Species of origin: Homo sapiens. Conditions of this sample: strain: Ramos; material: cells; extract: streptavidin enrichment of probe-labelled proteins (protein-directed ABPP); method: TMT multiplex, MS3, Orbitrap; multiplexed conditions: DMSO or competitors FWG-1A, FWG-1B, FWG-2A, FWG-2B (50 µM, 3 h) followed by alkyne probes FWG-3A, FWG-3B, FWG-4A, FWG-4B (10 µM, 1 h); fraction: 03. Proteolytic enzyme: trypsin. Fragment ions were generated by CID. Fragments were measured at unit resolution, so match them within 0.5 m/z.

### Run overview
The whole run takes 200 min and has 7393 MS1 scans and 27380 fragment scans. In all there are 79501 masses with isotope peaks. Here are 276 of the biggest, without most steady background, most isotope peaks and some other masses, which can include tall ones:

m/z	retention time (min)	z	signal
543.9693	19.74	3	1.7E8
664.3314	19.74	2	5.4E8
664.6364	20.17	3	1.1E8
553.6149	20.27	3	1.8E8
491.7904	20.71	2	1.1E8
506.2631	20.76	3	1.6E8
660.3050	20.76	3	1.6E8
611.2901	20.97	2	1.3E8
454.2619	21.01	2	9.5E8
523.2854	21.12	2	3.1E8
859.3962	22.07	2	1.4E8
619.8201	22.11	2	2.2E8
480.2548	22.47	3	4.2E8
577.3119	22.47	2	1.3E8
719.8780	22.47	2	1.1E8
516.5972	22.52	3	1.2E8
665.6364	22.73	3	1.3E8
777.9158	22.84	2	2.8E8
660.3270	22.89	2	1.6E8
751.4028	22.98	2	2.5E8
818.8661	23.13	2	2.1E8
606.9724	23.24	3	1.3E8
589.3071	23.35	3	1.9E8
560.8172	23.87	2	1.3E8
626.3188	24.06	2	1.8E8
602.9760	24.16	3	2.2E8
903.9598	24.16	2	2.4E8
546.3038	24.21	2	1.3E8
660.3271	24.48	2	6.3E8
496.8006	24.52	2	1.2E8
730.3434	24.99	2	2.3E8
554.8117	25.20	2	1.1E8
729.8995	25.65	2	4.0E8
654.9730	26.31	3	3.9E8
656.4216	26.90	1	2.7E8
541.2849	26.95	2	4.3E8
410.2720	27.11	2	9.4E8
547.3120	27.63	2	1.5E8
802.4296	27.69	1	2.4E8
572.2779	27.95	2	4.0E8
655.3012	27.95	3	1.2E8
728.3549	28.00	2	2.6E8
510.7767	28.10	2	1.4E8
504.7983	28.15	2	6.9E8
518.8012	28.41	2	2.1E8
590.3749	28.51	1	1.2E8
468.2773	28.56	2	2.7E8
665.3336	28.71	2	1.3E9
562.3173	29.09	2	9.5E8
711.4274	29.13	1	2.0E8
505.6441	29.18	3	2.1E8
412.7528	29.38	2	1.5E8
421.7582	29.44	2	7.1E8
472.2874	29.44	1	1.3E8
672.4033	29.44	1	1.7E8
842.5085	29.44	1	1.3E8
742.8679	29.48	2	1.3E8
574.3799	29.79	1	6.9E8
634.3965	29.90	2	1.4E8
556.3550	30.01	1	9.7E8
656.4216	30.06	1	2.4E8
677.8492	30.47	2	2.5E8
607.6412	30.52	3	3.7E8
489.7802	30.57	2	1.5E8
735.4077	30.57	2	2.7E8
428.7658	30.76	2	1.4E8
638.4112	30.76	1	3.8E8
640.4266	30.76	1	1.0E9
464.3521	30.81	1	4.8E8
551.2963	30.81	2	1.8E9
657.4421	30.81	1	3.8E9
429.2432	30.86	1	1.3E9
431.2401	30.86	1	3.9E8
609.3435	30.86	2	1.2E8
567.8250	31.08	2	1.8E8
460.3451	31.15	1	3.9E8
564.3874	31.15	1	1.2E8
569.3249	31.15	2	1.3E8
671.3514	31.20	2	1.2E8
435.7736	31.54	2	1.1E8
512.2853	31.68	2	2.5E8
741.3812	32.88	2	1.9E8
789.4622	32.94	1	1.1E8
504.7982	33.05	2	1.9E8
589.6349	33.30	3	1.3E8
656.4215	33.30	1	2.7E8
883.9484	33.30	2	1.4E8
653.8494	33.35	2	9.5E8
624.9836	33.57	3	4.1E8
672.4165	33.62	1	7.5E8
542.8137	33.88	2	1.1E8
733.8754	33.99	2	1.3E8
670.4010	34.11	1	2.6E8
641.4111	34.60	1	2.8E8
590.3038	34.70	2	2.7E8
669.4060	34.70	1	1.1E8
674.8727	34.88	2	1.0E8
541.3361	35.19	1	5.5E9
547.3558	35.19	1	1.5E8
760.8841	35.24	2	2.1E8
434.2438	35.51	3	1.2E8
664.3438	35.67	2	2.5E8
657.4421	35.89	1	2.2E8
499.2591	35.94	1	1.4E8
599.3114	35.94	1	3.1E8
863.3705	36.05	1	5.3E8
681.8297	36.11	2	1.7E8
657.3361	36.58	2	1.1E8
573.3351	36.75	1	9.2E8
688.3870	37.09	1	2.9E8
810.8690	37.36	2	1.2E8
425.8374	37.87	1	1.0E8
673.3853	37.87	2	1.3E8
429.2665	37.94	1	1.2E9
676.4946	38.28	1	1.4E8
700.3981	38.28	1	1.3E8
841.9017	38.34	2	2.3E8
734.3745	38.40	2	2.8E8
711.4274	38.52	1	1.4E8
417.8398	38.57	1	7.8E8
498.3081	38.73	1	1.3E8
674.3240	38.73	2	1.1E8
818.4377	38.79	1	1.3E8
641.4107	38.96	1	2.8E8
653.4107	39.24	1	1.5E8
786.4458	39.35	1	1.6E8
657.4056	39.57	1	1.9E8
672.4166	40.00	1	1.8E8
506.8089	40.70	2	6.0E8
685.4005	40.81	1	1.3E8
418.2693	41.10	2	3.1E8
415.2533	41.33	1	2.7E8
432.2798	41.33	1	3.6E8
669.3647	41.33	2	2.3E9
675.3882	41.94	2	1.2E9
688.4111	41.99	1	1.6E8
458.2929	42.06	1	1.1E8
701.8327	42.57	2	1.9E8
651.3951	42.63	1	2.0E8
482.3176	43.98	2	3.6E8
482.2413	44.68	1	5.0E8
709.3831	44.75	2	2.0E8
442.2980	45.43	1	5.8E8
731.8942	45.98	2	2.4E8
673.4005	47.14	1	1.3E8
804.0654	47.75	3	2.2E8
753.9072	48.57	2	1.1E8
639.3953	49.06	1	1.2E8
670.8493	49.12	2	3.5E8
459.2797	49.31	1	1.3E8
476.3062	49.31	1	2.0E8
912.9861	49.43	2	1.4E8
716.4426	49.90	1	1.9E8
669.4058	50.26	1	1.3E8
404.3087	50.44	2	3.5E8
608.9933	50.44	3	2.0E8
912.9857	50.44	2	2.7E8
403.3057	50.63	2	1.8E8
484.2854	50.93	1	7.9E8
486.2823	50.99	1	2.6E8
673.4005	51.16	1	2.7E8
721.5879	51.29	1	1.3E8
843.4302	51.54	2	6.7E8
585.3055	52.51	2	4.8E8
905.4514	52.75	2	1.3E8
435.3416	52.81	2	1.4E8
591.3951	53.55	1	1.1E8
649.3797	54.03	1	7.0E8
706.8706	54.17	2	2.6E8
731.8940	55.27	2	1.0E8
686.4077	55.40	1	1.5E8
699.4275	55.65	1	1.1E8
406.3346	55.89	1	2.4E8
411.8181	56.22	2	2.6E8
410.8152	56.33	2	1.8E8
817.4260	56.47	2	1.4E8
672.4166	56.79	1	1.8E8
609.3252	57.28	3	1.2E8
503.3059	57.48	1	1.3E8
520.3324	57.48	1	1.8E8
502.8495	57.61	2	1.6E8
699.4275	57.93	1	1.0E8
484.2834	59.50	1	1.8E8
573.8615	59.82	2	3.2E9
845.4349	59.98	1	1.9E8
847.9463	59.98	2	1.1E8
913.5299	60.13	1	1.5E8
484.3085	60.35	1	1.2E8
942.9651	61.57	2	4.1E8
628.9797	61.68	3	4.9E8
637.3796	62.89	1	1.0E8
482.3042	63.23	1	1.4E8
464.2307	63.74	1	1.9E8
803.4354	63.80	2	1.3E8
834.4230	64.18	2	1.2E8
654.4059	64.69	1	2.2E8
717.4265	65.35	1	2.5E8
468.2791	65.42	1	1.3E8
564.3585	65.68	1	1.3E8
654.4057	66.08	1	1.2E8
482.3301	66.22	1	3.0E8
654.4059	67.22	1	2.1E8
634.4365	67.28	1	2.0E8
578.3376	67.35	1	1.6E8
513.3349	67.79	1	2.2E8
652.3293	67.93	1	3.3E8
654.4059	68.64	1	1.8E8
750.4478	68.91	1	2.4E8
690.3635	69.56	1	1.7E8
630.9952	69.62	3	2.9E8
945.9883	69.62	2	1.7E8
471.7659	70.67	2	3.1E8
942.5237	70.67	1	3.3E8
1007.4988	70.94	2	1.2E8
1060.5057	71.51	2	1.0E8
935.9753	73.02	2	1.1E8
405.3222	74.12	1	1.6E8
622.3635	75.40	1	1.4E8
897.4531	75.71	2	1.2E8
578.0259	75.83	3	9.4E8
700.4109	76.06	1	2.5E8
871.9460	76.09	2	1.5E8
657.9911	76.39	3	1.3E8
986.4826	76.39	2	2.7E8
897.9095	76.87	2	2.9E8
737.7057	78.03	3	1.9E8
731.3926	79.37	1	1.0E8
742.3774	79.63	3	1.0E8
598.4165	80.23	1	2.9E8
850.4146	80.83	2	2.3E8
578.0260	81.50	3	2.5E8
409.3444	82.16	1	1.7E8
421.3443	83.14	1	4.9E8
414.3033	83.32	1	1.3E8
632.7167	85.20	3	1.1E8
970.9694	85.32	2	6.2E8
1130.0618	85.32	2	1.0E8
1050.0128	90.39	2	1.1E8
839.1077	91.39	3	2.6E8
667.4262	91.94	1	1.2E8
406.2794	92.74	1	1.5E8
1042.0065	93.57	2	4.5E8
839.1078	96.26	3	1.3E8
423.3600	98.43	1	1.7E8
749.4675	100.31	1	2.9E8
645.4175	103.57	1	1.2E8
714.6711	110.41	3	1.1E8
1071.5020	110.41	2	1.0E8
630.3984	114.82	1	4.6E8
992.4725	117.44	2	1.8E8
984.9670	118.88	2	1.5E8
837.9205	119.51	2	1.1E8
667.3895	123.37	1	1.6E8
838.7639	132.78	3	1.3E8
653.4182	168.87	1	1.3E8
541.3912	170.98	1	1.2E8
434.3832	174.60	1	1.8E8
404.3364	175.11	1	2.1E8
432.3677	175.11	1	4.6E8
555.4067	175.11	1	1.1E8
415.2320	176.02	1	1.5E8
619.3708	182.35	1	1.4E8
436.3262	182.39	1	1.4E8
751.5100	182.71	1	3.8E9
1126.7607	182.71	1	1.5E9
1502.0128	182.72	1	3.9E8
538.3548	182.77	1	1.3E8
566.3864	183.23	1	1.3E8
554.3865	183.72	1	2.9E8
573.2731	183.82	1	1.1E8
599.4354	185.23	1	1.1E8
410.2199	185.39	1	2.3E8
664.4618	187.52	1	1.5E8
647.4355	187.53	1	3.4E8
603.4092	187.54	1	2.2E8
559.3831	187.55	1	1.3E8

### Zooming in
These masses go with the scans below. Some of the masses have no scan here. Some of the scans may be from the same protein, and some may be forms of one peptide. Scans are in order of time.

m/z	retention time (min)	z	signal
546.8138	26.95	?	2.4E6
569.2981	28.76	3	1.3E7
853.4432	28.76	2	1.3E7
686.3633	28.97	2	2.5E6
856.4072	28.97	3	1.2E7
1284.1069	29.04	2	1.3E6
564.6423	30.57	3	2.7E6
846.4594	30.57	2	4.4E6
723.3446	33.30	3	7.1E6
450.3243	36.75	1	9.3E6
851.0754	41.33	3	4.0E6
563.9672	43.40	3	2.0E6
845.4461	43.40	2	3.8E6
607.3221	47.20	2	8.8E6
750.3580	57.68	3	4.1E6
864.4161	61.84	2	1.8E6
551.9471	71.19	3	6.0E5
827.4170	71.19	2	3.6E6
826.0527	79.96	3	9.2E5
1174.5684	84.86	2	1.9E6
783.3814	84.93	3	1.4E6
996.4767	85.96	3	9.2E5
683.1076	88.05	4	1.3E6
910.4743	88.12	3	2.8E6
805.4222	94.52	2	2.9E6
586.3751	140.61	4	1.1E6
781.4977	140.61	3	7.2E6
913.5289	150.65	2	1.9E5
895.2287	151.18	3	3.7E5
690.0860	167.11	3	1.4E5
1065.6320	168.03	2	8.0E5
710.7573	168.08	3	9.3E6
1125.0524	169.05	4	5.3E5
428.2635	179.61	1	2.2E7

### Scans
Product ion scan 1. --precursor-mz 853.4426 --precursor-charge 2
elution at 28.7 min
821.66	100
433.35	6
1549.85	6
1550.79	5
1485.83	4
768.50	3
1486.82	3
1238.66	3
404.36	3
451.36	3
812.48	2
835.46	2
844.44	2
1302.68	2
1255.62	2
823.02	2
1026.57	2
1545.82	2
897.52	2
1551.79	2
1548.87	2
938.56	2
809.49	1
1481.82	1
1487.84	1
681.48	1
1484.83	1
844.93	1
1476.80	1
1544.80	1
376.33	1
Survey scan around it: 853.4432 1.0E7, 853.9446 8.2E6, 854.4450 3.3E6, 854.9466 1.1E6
Explained peaks: 451.36: y1, 681.48: y3, 768.50: y4, 1302.68: y8, 404.36: b1, 809.49: b4, 938.56: b5, 1255.62: b8, 433.35: y1-H2O, 1238.66: b8-NH3, 376.33: a1, 844.44: p-H2O^2
Shortlist:
* [+304.2071]-VM[+15.9949]EEESTEK[+304.2071]: 0.90

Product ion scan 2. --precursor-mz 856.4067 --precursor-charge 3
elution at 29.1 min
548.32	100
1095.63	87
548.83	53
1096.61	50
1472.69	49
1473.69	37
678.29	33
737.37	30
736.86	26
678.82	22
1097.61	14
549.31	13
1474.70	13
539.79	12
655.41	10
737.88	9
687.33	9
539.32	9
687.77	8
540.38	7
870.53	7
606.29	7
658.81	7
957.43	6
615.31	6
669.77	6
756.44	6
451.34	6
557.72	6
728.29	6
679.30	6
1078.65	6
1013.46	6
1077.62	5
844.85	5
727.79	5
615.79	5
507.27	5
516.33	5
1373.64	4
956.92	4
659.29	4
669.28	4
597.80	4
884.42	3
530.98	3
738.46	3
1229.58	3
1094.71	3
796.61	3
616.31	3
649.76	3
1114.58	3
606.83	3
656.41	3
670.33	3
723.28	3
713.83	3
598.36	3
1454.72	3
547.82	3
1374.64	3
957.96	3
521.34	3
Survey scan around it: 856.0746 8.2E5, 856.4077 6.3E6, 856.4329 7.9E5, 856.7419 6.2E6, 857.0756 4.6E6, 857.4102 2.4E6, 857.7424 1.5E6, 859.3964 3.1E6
Explained peaks: 451.34: y1, 598.36: y2, 655.41: y3, 756.44: y4, 870.53: y5, 1095.63: y7, 548.32: y7^2, 521.34: b2, 737.37: b4, 884.42: b5, 1013.46: b6, 1114.58: b7, 1229.58: b8, 658.81: b9^2, 1373.64: b10, 687.33: b10^2, 1472.69: b11, 736.86: b11^2, 1077.62: y7-H2O, 1078.65: y7-NH3, 678.29: b10-H2O^2, 1454.72: b11-H2O, 656.41: y3+i, 1096.61: y7+i, 1374.64: b10+i, 1473.69: b11+i
Shortlist:
* [+304.2071]-SESEM[+15.9949]ETDSGVPQNTGM[+15.9949]K[+304.2071]: 0.99

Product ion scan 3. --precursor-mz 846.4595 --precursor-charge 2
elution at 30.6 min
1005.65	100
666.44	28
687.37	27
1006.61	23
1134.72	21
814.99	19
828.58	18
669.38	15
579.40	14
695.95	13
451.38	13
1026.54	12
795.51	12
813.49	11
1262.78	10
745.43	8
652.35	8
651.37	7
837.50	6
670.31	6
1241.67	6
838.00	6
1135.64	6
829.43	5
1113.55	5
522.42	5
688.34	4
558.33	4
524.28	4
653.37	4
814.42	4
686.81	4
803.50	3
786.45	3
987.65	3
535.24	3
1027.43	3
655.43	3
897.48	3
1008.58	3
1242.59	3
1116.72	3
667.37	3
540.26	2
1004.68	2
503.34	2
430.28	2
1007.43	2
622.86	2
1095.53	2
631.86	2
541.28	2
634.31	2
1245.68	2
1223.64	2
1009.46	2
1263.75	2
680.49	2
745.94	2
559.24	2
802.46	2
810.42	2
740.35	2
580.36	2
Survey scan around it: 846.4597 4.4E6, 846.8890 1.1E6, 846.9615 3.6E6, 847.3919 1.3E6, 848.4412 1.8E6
Explained peaks: 451.38: y1, 522.42: y2, 579.40: y3, 666.44: y4, 795.51: y5, 1005.65: y7, 503.34: y7^2, 1134.72: y8, 1262.78: y9, 631.86: y9^2, 695.95: y10^2, 745.43: y11^2, 430.28: b4, 558.33: b5, 687.37: b6, 897.48: b8, 1026.54: b9, 1113.55: b10, 1241.67: b12, 987.65: y7-H2O, 1116.72: y8-H2O, 1245.68: y9-NH3, 540.26: b5-H2O, 669.38: b6-H2O, 1008.58: b9-H2O, 1095.53: b10-H2O, 1223.64: b12-H2O, 837.50: p-H2O^2, 559.24: b5+i, 580.36: y3+i, 667.37: y4+i, 688.34: b6+i, 1006.61: y7+i, 1027.43: b9+i, 1135.64: y8+i, 1242.59: b12+i, 1263.75: y9+i
Shortlist:
* TTVQQEPLESGAK[+304.2071]: 0.99

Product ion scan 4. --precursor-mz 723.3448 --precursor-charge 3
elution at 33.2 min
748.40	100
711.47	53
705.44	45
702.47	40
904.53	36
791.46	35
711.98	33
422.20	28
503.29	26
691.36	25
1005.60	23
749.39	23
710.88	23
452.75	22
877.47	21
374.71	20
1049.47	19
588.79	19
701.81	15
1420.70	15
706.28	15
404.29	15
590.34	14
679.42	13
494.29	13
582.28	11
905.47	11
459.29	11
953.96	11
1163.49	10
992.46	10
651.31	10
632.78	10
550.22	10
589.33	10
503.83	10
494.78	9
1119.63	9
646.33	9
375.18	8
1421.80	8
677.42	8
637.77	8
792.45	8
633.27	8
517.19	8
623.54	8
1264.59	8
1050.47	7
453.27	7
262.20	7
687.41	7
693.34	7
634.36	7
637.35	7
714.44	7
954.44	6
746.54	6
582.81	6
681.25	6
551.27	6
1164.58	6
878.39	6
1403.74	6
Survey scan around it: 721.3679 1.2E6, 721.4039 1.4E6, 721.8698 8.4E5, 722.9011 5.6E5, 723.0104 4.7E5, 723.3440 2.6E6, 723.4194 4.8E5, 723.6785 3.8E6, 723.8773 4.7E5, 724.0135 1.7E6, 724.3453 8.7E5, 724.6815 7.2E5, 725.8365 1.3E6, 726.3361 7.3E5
Explained peaks: 262.20: y2, 422.20: y3, 550.22: y4, 651.31: y5, 748.40: y6, 374.71: y6^2, 877.47: y7, 992.46: y8, 1049.47: y9, 1163.49: y10, 582.28: y10^2, 1264.59: y11, 632.78: y11^2, 746.54: y13^2, 404.29: b1, 590.34: b3, 677.42: b4, 791.46: b5, 904.53: b6, 452.75: b6^2, 1005.60: b7, 503.29: b7^2, 1119.63: b8, 588.79: b9^2, 646.33: b10^2, 1420.70: b11, 710.88: b11^2, 953.96: b15^2, 637.35: b10-H2O^2, 1403.74: b11-NH3, 701.81: b11-H2O^2, 749.39: y6+i, 792.45: b5+i, 878.39: y7+i, 905.47: b6+i, 1050.47: y9+i, 1164.58: y10+i, 1421.80: b11+i
Shortlist:
* [+304.2071]-VGESNLTNGDEPTQC[+57.0215]SR: 0.99

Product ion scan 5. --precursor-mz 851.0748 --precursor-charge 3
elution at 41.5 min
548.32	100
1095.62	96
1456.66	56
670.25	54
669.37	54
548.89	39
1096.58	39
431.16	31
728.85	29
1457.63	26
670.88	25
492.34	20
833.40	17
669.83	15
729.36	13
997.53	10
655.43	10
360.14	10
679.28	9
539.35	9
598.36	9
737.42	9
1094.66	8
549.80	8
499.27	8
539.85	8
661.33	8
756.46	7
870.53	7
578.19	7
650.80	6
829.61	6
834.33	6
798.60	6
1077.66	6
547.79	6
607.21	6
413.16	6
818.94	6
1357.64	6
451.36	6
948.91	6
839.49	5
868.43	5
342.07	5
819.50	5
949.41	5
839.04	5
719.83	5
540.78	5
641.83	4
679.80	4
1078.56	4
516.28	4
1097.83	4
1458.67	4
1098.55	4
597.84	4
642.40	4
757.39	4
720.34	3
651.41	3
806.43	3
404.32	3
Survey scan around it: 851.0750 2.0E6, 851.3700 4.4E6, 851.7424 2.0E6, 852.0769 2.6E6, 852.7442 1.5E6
Relative to scan 2, the neutral mass is about 16.00 Da lighter. The peaks in common include that scan's b4, y1, y2, y3, y4, y5, y7 and y7^2. Moved by the same mass, divided by the ion's charge: scan 2's b5 to 868.43, b6 to 997.53, b7 to 1098.55, b9^2 to 650.80, b10 to 1357.64.
Explained peaks: 451.36: y1, 598.36: y2, 655.43: y3, 756.46: y4, 870.53: y5, 1095.62: y7, 548.32: y7^2, 597.84: y8^2, 669.37: y10^2, 737.42: b4, 868.43: b5, 997.53: b6, 1098.55: b7, 650.80: b9^2, 1357.64: b10, 679.28: b10^2, 1456.66: b11, 728.85: b11^2, 948.91: b15^2, 1077.66: y7-H2O, 833.40: y13-H2O^2, 641.83: b9-H2O^2, 719.83: b11-H2O^2, 757.39: y4+i, 1096.58: y7+i, 1457.63: b11+i
Shortlist:
* [+304.2071]-SESEMETDSGVPQNTGM[+15.9949]K[+304.2071]: 0.99

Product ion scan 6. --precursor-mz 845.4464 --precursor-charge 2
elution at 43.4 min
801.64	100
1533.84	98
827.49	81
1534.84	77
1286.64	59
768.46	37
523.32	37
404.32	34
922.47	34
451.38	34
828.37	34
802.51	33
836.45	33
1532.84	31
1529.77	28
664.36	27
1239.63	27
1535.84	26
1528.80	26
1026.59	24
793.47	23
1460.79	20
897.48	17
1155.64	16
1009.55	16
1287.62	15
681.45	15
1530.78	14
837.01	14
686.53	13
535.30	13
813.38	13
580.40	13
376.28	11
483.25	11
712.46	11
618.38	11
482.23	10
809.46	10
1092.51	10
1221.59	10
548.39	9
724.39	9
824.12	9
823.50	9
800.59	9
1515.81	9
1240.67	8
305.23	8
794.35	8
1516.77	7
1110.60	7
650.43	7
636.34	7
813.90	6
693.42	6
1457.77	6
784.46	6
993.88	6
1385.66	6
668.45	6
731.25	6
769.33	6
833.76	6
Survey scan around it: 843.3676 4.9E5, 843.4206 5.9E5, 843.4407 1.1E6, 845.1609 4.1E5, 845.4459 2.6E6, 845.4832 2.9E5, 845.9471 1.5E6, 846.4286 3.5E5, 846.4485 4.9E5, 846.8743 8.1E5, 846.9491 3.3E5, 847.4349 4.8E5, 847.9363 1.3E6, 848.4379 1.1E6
Compared with scan 1, the neutral mass is about 15.99 Da lighter. The peaks in common include that scan's b1, y1, y3 and y4. Shifted by that mass: that scan's b4 to 793.47, b5 to 922.47, b8 to 1239.63, y8 to 1286.64.
Explained peaks: 451.38: y1, 580.40: y2, 681.45: y3, 768.46: y4, 897.48: y5, 1026.59: y6, 1155.64: y7, 1286.64: y8, 404.32: b1, 535.30: b2, 664.36: b3, 793.47: b4, 922.47: b5, 1009.55: b6, 1110.60: b7, 1239.63: b8, 1092.51: b7-H2O, 1221.59: b8-H2O, 376.28: a1, 636.34: a3, 836.45: p-H2O^2, 769.33: y4+i, 794.35: b4+i, 1240.67: b8+i, 1287.62: y8+i
Shortlist:
* [+304.2071]-VMEEESTEK[+304.2071]: 0.99

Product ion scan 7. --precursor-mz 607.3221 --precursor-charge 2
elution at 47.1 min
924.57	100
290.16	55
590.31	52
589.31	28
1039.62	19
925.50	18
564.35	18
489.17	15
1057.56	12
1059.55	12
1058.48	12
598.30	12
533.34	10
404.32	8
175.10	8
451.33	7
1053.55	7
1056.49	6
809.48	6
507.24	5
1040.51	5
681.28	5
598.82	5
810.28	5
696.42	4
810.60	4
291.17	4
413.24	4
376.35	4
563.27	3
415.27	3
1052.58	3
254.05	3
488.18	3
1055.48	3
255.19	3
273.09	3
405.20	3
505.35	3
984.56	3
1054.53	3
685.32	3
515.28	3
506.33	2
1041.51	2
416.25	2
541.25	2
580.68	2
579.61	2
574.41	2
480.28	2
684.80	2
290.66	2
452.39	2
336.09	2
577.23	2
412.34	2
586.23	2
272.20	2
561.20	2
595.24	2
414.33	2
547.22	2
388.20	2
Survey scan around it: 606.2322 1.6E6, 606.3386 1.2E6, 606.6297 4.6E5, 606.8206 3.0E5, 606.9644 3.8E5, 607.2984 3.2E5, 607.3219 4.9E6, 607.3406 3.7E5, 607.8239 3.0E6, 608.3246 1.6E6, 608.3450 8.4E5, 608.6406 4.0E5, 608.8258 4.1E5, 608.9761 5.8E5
Explained peaks: 175.10: y1, 290.16: y2, 405.20: y3, 681.28: y5, 404.32: b1, 533.34: b2, 696.42: b3, 809.48: b4, 924.57: b5, 1039.62: b6, 272.20: y2-H2O, 273.09: y2-NH3, 388.20: y3-NH3, 515.28: b2-H2O, 376.35: a1, 505.35: a2, 598.30: p-H2O^2, 925.50: b5+i, 1040.51: b6+i
Shortlist:
* [+304.2071]-VEYLDDR: 0.99

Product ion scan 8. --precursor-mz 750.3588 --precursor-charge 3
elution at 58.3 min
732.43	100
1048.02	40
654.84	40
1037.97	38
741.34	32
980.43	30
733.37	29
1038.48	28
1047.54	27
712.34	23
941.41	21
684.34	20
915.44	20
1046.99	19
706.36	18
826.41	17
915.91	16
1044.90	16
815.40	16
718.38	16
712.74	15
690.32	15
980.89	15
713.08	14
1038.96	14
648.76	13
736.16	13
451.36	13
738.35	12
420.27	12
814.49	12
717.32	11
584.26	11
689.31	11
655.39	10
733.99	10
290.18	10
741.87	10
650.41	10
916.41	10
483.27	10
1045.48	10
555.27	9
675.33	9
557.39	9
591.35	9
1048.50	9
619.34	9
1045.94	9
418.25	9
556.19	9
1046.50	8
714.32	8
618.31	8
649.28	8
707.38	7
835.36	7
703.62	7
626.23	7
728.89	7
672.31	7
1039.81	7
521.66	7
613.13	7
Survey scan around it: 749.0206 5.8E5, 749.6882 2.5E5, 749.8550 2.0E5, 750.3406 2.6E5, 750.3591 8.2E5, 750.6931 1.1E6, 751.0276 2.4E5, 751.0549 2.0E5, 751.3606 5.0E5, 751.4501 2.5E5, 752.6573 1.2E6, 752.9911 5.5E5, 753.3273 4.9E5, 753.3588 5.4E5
Explained peaks: 290.18: y2, 689.31: y5, 483.27: y7^2, 654.84: y10^2, 712.34: y11^2, 915.44: y14^2, 420.27: b1, 826.41: b4, 941.41: b5, 980.43: b13^2, 1037.97: b14^2, 672.31: y5-NH3, 835.36: y6-NH3, 555.27: a2
Shortlist:
* [+304.2071]-DYQDDTLELYNREDR: 0.99

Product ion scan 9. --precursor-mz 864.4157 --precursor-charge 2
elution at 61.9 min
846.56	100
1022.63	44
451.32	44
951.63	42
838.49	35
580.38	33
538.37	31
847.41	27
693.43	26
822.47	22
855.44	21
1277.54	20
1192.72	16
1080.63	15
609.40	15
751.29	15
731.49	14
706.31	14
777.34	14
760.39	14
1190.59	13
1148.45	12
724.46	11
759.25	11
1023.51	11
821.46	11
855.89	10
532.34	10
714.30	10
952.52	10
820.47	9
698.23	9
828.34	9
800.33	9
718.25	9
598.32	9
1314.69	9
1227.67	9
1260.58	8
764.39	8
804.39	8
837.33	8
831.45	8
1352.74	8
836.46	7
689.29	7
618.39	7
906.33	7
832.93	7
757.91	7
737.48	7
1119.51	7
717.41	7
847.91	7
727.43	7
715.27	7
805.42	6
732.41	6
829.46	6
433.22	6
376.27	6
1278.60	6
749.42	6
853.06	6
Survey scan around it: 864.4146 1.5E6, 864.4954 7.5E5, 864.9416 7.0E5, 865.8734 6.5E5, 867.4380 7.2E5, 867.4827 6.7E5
Explained peaks: 451.32: y1, 580.38: y2, 693.43: y3, 822.47: y4, 951.63: y5, 1022.63: y6, 1192.72: y8, 1352.74: y9, 727.43: y10^2, 376.27: b3, 706.31: b6, 777.34: b7, 906.33: b8, 1148.45: b10, 1277.54: b11, 689.29: b6-NH3, 759.25: b7-H2O, 760.39: b7-NH3, 1260.58: b11-NH3, 749.42: a7, 855.44: p-H2O^2, 952.52: y5+i, 1023.51: y6+i, 1278.60: b11+i
Shortlist:
* NC[+57.0215]TC[+57.0215]GLAEELEK[+304.2071]: 0.99

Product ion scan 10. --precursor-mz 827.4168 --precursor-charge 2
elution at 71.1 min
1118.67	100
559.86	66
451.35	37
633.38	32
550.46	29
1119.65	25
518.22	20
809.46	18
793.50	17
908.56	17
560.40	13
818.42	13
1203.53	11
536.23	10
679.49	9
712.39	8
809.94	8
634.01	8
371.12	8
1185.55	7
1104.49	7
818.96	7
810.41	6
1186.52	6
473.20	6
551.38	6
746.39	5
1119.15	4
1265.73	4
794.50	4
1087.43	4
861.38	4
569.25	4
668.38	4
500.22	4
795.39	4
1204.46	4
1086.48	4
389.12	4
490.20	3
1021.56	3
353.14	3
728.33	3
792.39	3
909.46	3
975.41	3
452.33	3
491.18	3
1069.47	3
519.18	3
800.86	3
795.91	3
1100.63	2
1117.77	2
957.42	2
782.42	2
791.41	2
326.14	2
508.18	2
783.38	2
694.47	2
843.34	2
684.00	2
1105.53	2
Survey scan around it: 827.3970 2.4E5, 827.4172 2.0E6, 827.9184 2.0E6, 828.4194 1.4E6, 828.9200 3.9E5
Explained peaks: 451.35: y1, 550.46: y2, 679.49: y3, 793.50: y4, 908.56: y5, 1021.56: y6, 1118.67: y7, 559.86: y7^2, 1265.73: y8, 684.00: y9^2, 712.39: y10^2, 389.12: b4, 536.23: b5, 746.39: b7, 861.38: b8, 975.41: b9, 1104.49: b10, 1203.53: b11, 1100.63: y7-H2O, 371.12: b4-H2O, 518.22: b5-H2O, 728.33: b7-H2O, 843.34: b8-H2O, 957.42: b9-H2O, 1086.48: b10-H2O, 1087.43: b10-NH3, 1185.55: b11-H2O, 508.18: a5, 633.38: b6 or y8^2, 818.42: p-H2O^2, 452.33: y1+i, 551.38: y2+i, 794.50: y4+i, 909.46: y5+i, 1105.53: b10+i, 1204.46: b11+i
Shortlist:
* DDGTFPLDNEVK[+304.2071]: 0.99

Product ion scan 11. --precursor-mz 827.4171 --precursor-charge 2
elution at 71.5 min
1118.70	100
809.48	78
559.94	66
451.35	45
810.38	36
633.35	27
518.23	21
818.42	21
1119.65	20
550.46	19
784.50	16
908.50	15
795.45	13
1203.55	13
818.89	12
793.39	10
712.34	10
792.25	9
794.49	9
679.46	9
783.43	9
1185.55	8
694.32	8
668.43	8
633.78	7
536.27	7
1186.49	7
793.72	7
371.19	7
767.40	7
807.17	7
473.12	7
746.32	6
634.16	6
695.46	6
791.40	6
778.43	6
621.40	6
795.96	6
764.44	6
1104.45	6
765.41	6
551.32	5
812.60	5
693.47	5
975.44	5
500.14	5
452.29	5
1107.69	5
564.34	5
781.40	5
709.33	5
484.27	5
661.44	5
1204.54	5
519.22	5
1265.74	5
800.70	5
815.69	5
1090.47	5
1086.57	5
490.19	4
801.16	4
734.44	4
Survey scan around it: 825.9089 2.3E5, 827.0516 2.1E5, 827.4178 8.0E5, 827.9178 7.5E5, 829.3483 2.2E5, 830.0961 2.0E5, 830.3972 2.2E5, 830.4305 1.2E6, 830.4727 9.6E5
The same precursor as scan 10 and at about the same time. The peaks in common include that scan's y2, y3, y4, y5, y7, y7^2, y8 and y10^2.
Explained peaks: 451.35: y1, 550.46: y2, 679.46: y3, 793.39: y4, 908.50: y5, 1118.70: y7, 559.94: y7^2, 1265.74: y8, 712.34: y10^2, 536.27: b5, 746.32: b7, 975.44: b9, 1104.45: b10, 1203.55: b11, 661.44: y3-H2O, 371.19: b4-H2O, 518.23: b5-H2O, 1185.55: b11-H2O, 633.35: b6 or y8^2, 818.42: p-H2O^2, 452.29: y1+i, 551.32: y2+i, 1119.65: y7+i, 1204.54: b11+i
Shortlist:
* DDGTFPLDNEVK[+304.2071]: 0.99

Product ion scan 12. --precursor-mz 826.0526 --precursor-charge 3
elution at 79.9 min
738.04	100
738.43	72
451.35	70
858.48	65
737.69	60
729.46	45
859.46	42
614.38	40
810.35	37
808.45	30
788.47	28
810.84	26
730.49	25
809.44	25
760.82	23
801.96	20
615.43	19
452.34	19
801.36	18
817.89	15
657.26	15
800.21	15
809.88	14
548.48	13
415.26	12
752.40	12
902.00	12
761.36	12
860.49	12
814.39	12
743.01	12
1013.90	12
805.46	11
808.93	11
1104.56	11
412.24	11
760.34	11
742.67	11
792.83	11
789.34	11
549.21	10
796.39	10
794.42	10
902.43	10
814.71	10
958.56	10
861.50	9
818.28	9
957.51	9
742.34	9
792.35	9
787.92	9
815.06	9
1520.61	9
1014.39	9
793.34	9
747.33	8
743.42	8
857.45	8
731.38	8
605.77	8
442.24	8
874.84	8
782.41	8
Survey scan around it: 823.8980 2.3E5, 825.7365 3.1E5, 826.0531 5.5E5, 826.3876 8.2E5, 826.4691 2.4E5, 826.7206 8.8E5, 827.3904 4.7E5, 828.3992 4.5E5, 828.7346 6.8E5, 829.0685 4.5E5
Explained peaks: none
Shortlist: unknown

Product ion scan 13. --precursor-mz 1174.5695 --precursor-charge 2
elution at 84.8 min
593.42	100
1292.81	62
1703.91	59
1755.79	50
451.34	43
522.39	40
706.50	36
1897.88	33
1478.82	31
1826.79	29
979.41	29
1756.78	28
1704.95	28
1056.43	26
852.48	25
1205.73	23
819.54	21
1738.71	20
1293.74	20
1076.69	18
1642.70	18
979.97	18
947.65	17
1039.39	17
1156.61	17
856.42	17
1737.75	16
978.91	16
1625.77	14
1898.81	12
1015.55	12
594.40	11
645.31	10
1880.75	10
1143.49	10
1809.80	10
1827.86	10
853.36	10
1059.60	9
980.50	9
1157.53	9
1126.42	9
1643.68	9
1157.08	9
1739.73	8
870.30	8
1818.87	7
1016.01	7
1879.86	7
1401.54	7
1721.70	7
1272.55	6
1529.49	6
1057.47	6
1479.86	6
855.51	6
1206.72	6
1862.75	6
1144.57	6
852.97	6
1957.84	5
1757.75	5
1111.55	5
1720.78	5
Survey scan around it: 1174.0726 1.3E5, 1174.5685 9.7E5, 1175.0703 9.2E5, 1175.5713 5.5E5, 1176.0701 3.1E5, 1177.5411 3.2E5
Explained peaks: 451.34: y1, 522.39: y2, 593.42: y3, 706.50: y4, 819.54: y5, 947.65: y6, 1076.69: y7, 1205.73: y8, 1292.81: y9, 1478.82: y10, 1703.91: y12, 1818.87: y13, 645.31: b6, 870.30: b8, 1056.43: b9, 1143.49: b10, 1272.55: b11, 1401.54: b12, 1529.49: b13, 1642.70: b14, 1755.79: b15, 1826.79: b16, 1897.88: b17, 1039.39: b9-NH3, 1126.42: b10-NH3, 1737.75: b15-H2O, 1738.71: b15-NH3, 1809.80: b16-NH3, 1879.86: b17-H2O, 1880.75: b17-NH3, 852.48: y12^2 or b8-H2O, 1059.60: y16^2 or y7-NH3, 594.40: y3+i, 1057.47: b9+i, 1144.57: b10+i, 1206.72: y8+i, 1293.74: y9+i, 1479.86: y10+i, 1643.68: b14+i, 1704.95: y12+i, 1739.73: b15-NH3+i, 1756.78: b15+i, 1827.86: b16+i, 1898.81: b17+i
Shortlist:
* DDANNDPQWSEEQLIAAK[+304.2071]: 0.99

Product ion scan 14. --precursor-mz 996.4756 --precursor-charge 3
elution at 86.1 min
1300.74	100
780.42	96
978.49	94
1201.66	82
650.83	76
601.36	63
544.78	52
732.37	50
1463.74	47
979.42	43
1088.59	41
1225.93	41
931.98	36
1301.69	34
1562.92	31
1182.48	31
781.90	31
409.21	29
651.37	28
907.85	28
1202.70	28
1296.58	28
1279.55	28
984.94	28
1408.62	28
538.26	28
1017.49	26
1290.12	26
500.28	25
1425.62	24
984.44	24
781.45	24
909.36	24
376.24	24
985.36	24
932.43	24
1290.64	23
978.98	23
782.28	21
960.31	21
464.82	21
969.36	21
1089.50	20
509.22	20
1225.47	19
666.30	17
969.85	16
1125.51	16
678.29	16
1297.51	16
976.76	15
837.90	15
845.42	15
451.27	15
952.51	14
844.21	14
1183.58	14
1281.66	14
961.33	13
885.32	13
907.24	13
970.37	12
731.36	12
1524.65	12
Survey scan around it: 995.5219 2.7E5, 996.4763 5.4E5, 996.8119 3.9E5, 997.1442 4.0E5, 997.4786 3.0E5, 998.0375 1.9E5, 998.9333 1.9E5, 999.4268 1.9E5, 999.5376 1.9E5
Explained peaks: 409.21: y3, 538.26: y4, 666.30: y5, 780.42: y6, 909.36: y7, 1125.51: y9, 1182.48: y10, 1296.58: y11, 1425.62: y12, 1524.65: y13, 376.24: b1, 731.36: b4, 845.42: b5, 1017.49: b7, 1088.59: b8, 544.78: b8^2, 1201.66: b9, 601.36: b9^2, 1300.74: b10, 1463.74: b11, 732.37: b11^2, 1562.92: b12, 781.90: b12^2, 931.98: b15^2, 1225.93: b20^2, 1290.12: b21^2, 978.49: y8-H2O, 1279.55: y11-NH3, 1408.62: y12-NH3, 781.45: y6+i, 1089.50: b8+i, 1183.58: y10+i, 1202.70: b9+i, 1297.51: y11+i, 1301.69: b10+i
Shortlist:
* [+304.2071]-APEENTAAIVYVENGESENQESFR: 0.99

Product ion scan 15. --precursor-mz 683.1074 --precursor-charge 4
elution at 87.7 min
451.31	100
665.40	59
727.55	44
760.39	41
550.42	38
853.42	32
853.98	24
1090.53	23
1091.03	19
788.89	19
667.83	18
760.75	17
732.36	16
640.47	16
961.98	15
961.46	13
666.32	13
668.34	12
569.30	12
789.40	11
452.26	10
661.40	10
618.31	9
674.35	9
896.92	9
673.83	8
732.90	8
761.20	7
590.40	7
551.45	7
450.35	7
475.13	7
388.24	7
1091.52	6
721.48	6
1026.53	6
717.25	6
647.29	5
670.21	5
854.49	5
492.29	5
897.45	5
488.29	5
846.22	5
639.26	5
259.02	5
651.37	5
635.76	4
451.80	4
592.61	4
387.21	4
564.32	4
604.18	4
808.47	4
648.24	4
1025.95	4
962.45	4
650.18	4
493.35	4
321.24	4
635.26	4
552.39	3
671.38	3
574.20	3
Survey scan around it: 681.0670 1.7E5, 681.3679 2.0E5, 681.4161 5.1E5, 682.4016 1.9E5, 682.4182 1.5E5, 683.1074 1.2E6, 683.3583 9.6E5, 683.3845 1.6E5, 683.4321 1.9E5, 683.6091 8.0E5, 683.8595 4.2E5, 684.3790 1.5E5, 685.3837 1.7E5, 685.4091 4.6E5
Explained peaks: 451.31: y1, 550.42: y2, 808.47: y4, 647.29: b3, 618.31: b9^2, 667.83: b10^2, 732.36: b11^2, 788.89: b12^2, 853.42: b13^2, 896.92: b14^2, 961.98: b15^2, 1025.95: b16^2, 1090.53: b17^2, 661.40: y3-H2O, 727.55: b4-NH3 or b17^3, 551.45: y2+i
Shortlist:
* [+304.2071]-EGRPSGEAFVELESEEEVK[+304.2071]: 0.99

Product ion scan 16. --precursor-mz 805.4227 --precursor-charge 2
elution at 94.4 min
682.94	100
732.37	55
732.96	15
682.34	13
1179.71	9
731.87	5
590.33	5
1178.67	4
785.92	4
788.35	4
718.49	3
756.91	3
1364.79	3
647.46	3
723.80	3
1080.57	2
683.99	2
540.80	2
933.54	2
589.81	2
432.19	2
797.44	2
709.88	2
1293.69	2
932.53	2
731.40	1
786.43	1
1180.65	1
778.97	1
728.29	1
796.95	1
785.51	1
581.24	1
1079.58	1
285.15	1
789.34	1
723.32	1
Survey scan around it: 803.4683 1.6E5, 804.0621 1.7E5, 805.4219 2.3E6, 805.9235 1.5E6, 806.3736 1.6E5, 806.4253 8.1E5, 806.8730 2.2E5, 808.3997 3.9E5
Explained peaks: 432.19: y4, 932.53: b5, 1079.58: b6, 1178.67: b7, 788.35: y7-H2O, 647.46: a3
Shortlist:
* [+304.2071]-LQEEQFVNAVE: 0.90

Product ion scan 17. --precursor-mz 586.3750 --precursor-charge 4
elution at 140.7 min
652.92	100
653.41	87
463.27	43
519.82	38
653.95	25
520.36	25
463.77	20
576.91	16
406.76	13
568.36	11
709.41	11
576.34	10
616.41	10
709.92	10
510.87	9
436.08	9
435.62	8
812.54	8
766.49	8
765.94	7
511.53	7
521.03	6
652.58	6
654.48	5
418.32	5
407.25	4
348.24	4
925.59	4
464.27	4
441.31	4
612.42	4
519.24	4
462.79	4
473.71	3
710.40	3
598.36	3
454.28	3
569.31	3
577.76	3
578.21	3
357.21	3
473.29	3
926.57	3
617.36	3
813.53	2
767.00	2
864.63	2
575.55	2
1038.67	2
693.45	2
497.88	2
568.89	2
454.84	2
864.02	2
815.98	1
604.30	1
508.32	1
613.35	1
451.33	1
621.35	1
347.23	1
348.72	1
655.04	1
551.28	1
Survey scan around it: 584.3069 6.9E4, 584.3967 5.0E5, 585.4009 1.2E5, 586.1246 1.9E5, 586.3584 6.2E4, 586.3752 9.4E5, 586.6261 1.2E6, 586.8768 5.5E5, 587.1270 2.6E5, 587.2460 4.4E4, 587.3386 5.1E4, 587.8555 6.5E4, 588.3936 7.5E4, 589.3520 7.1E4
Explained peaks: 612.42: y5, 652.92: y8^2, 435.62: y8^3, 709.41: y9^2, 765.94: y10^2, 576.34: y12^3, 418.32: b1, 616.41: b3, 812.54: b5, 406.76: b5^2, 925.59: b6, 463.27: b6^2, 519.82: b7^2, 568.36: b8^2, 598.36: b3-H2O, 510.87: b7-H2O^2, 613.35: y5+i, 617.36: b3+i, 813.53: b5+i, 926.57: b6+i
Shortlist:
* [+304.2071]-LPTPVLLPYK[+304.2071]PQVIR: 0.99

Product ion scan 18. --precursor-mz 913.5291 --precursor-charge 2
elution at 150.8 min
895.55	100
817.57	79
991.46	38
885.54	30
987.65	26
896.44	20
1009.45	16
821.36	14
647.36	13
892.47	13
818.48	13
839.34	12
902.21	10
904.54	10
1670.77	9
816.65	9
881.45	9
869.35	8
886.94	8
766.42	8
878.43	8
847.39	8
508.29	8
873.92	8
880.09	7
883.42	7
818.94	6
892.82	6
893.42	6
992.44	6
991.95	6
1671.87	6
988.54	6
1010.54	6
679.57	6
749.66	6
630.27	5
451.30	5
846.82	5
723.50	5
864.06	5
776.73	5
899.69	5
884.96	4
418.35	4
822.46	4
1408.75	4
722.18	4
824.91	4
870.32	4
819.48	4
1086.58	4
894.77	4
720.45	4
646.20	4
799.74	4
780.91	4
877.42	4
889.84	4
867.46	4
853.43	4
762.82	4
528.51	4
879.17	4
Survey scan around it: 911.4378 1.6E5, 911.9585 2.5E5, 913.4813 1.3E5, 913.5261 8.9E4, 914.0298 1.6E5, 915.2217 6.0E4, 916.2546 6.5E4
Explained peaks: 451.30: y1, 508.29: y2, 720.45: y4, 817.57: y5, 987.65: y7, 1086.58: y8, 839.34: b7, 1009.45: b9, 821.36: b7-H2O, 892.47: b8-H2O, 991.46: b9-H2O, 904.54: p-H2O^2, 818.48: y5+i, 822.46: b7-H2O+i, 988.54: y7+i, 1010.54: b9+i
Shortlist:
* YWFAATVAVPLVGK[+304.2071]: 0.99

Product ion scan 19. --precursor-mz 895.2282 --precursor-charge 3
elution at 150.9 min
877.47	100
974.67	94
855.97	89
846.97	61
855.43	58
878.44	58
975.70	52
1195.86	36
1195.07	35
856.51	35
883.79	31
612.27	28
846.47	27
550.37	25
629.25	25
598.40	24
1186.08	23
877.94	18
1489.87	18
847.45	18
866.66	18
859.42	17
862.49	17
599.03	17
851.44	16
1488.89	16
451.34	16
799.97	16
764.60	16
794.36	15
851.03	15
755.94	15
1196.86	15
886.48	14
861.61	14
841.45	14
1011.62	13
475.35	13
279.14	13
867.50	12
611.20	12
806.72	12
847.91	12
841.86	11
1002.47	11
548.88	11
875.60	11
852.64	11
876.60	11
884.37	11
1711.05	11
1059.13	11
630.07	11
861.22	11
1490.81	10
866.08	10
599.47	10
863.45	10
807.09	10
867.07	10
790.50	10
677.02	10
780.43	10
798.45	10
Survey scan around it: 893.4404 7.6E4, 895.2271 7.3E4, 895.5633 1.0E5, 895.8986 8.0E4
Explained peaks: 451.34: y1, 550.37: y2, 764.60: y4, 877.47: y5, 974.67: y6, 1488.89: y11, 794.36: y12^2, 475.35: b3^2, 548.88: b4^2, 1195.86: b5, 598.40: b5^2, 755.94: b8^2, 855.97: b10^2, 846.97: b10-NH3^2 or b10-H2O^2, 1059.13: b14-NH3^2 or b14-H2O^2, 975.70: y6+i, 1196.86: b5+i, 1489.87: y11+i
Shortlist:
* [+304.2071]-K[+304.2071]IVFVPGC[+57.0215]SIPLTIVK[+304.2071]: 0.99

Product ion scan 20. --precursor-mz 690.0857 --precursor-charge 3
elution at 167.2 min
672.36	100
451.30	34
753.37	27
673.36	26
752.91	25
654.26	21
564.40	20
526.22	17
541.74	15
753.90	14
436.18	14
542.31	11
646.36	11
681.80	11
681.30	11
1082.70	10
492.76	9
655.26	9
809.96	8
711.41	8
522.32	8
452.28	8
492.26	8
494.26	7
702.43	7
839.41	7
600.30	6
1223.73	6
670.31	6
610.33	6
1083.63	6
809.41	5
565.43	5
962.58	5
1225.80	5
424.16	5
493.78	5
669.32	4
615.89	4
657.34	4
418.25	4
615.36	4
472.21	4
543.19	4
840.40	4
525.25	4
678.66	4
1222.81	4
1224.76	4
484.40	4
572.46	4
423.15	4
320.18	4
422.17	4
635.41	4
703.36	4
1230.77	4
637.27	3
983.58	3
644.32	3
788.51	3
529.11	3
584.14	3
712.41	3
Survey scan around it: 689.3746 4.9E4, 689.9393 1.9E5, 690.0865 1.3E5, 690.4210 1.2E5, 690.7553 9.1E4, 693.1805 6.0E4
Explained peaks: 451.30: y1, 564.40: y2, 711.41: y3, 839.41: y4, 635.41: y8^2, 418.25: b1, 702.43: b4, 983.58: b7, 492.76: b7^2, 1082.70: b8, 541.74: b8^2, 615.36: b9^2, 753.37: b11^2, 809.96: b12^2, 452.28: y1+i, 565.43: y2+i, 703.36: b4+i, 712.41: y3+i, 840.40: y4+i, 1083.63: b8+i
Shortlist:
* [+304.2071]-LNVAPLAVFQM[+15.9949]LK[+304.2071]: 0.90

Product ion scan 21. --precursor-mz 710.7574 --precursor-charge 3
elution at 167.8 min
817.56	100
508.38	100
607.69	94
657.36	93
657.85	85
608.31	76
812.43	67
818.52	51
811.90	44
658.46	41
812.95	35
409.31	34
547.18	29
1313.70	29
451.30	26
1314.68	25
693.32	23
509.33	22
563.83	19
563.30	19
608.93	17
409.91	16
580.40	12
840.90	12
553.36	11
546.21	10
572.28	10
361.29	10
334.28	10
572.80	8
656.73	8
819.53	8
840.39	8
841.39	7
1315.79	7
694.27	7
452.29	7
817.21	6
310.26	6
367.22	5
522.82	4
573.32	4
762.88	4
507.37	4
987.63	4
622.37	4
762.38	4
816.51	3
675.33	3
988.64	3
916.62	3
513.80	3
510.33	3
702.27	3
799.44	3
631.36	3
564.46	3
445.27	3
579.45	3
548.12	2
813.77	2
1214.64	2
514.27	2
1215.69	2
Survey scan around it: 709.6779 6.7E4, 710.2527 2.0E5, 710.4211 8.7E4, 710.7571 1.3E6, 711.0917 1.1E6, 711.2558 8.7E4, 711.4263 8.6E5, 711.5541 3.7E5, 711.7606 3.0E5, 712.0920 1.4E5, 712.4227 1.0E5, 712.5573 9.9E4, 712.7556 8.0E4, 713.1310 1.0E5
Against scan 18, this peptide measures about 304.21 Da heavier. The peaks in common include that scan's y1, y2, y5 and y7. Shifted by that mass: scan 18's b9 to 1313.70.
Explained peaks: 451.30: y1, 508.38: y2, 817.56: y5, 409.31: y5^2, 916.62: y6, 987.63: y7, 572.28: b7^2, 1214.64: b8, 607.69: b8^2, 1313.70: b9, 657.36: b9^2, 762.38: b11^2, 812.43: b12^2, 840.90: b13^2, 563.30: b7-H2O^2, 452.29: y1+i, 509.33: y2+i, 818.52: y5+i, 1215.69: b8+i, 1314.68: b9+i
Shortlist:
* [+304.2071]-YWFAATVAVPLVGK[+304.2071]: 0.90

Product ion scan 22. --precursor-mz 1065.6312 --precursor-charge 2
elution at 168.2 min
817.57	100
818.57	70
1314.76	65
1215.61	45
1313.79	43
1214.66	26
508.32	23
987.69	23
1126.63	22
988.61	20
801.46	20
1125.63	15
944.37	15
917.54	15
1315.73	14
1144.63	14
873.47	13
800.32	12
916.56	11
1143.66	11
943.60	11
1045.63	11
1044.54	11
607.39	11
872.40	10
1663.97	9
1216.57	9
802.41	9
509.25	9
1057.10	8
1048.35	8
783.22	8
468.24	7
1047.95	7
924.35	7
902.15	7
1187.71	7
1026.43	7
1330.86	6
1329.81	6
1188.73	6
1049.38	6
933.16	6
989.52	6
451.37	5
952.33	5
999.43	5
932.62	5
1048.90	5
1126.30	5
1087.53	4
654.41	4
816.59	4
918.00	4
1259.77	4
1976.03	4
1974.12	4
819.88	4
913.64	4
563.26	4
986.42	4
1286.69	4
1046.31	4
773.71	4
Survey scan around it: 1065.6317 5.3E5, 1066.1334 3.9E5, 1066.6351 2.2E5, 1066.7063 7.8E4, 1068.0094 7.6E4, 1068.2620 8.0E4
The same neutral mass as scan 21, at another charge and at about the same time. Shared peaks include scan 21's b8, b9, y1, y2, y5, y6 and y7.
Explained peaks: 451.37: y1, 508.32: y2, 607.39: y3, 817.57: y5, 916.56: y6, 987.69: y7, 1187.71: y9, 1329.81: y11, 468.24: b1, 654.41: b2, 801.46: b3, 872.40: b4, 943.60: b5, 1044.54: b6, 1143.66: b7, 1214.66: b8, 1313.79: b9, 1026.43: b6-H2O, 1125.63: b7-H2O, 1126.63: b7-NH3, 509.25: y2+i, 802.41: b3+i, 1188.73: y9+i, 1330.86: y11+i
Shortlist:
* [+304.2071]-YWFAATVAVPLVGK[+304.2071]: 0.99

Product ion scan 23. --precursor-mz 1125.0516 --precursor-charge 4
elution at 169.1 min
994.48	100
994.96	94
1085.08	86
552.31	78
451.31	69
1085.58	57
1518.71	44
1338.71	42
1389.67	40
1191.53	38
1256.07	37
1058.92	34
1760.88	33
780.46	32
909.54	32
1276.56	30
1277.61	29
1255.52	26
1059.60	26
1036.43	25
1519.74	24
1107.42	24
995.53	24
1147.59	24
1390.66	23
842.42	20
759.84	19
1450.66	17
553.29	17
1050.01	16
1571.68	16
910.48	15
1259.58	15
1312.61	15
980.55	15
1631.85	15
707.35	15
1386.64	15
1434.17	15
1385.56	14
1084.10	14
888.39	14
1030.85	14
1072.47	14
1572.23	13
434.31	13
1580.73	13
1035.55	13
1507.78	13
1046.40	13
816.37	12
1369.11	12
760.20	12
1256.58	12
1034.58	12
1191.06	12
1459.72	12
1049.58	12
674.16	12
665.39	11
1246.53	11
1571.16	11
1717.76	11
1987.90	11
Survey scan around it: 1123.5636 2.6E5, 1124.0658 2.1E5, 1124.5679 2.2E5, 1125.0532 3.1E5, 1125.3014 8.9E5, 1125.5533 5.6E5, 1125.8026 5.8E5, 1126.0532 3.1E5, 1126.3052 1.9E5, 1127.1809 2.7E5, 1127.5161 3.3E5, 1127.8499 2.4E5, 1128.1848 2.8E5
Explained peaks: 451.31: y1, 552.31: y2, 665.39: y3, 780.46: y4, 909.54: y5, 980.55: y6, 1338.71: y10, 1580.73: y12, 1191.53: y19^2, 1256.07: y20^2, 1312.61: y21^2, 1369.11: y22^2, 1434.17: y23^2, 707.35: b4, 1034.58: b7, 1147.59: b8, 1276.56: b9, 1389.67: b10, 1518.71: b11, 759.84: b11^2, 1631.85: b12, 816.37: b12^2, 1760.88: b13, 1987.90: b15, 994.48: b15^2, 1385.56: b22-H2O^2, 1571.16: b25-H2O^2, 434.31: b1 or y1-NH3, 1450.66: y11-NH3 or b23-H2O^2, 553.29: y2+i, 910.48: y5+i, 1277.61: b9+i, 1390.66: b10+i, 1519.74: b11+i
Shortlist:
* [+304.2071]-EVSSPDDLELELENLEINDDTLELEGGDEAEDLTK[+304.2071]: 0.99

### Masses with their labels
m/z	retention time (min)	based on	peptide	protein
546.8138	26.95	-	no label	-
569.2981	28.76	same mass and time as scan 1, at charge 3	[+304.2071]-VM[+15.9949]EEESTEK[+304.2071]	LARP7
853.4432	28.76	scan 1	[+304.2071]-VM[+15.9949]EEESTEK[+304.2071]	LARP7
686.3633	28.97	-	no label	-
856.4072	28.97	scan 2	[+304.2071]-SESEM[+15.9949]ETDSGVPQNTGM[+15.9949]K[+304.2071]	LARP7
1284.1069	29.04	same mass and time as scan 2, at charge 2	[+304.2071]-SESEM[+15.9949]ETDSGVPQNTGM[+15.9949]K[+304.2071]	LARP7
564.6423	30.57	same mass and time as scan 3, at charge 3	TTVQQEPLESGAK[+304.2071]	YLPM1
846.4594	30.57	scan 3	TTVQQEPLESGAK[+304.2071]	YLPM1
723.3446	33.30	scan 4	[+304.2071]-VGESNLTNGDEPTQC[+57.0215]SR	MMS19
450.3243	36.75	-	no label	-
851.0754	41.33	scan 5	[+304.2071]-SESEMETDSGVPQNTGM[+15.9949]K[+304.2071]	LARP7
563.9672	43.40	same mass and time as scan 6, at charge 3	[+304.2071]-VMEEESTEK[+304.2071]	LARP7
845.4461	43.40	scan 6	[+304.2071]-VMEEESTEK[+304.2071]	LARP7
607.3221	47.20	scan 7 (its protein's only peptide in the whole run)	[+304.2071]-VEYLDDR	TP53 (rests on one peptide)
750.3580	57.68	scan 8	[+304.2071]-DYQDDTLELYNREDR	YLPM1
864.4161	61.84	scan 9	NC[+57.0215]TC[+57.0215]GLAEELEK[+304.2071]	CIAPIN1
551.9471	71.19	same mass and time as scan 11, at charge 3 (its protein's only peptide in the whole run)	DDGTFPLDNEVK[+304.2071]	DEPTOR (rests on one peptide)
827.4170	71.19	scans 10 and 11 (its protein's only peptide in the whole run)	DDGTFPLDNEVK[+304.2071]	DEPTOR (rests on one peptide)
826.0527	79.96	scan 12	no label	-
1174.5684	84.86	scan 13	DDANNDPQWSEEQLIAAK[+304.2071]	PAICS
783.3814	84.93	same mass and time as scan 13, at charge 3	DDANNDPQWSEEQLIAAK[+304.2071]	PAICS
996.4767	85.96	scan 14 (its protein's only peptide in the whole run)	[+304.2071]-APEENTAAIVYVENGESENQESFR	CEP192 (rests on one peptide)
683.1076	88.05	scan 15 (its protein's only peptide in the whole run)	[+304.2071]-EGRPSGEAFVELESEEEVK[+304.2071]	HNRNPH2 (rests on one peptide)
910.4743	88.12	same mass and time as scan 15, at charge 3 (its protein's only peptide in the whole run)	[+304.2071]-EGRPSGEAFVELESEEEVK[+304.2071]	HNRNPH2 (rests on one peptide)
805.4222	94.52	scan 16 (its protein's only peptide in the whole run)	[+304.2071]-LQEEQFVNAVE	PM20D2 (rests on one peptide)
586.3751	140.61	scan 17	[+304.2071]-LPTPVLLPYK[+304.2071]PQVIR	MMS19
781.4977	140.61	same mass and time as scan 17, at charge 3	[+304.2071]-LPTPVLLPYK[+304.2071]PQVIR	MMS19
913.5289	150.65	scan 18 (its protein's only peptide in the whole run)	YWFAATVAVPLVGK[+304.2071]	DERL1 (rests on one peptide)
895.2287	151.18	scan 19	[+304.2071]-K[+304.2071]IVFVPGC[+57.0215]SIPLTIVK[+304.2071]	RARS1
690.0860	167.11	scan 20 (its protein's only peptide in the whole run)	[+304.2071]-LNVAPLAVFQM[+15.9949]LK[+304.2071]	MZT2A (or a close relative) (rests on one peptide)
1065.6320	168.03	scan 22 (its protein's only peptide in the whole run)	[+304.2071]-YWFAATVAVPLVGK[+304.2071]	DERL1 (rests on one peptide)
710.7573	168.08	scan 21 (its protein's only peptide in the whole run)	[+304.2071]-YWFAATVAVPLVGK[+304.2071]	DERL1 (rests on one peptide)
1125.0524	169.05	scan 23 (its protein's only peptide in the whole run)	[+304.2071]-EVSSPDDLELELENLEINDDTLELEGGDEAEDLTK[+304.2071]	UPF2 (rests on one peptide)
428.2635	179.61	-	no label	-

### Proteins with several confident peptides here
- Scans 1, 2, 5 and 6: 2 peptides of La-related protein 7 (LARP7, Q4G0J3). These scans cover residues 11-19 and 411-428 of its 582 residues.
- Scans 3 and 8: 2 peptides of YLP motif-containing protein 1 (YLPM1, P49750). These scans cover residues 258-270 and 1233-1247 of its 2146 residues.
- Scans 4 and 17: 2 peptides of MMS19 nucleotide excision repair protein homolog (MMS19, Q96T76). These scans cover residues 535-551 and 984-998 of its 1030 residues.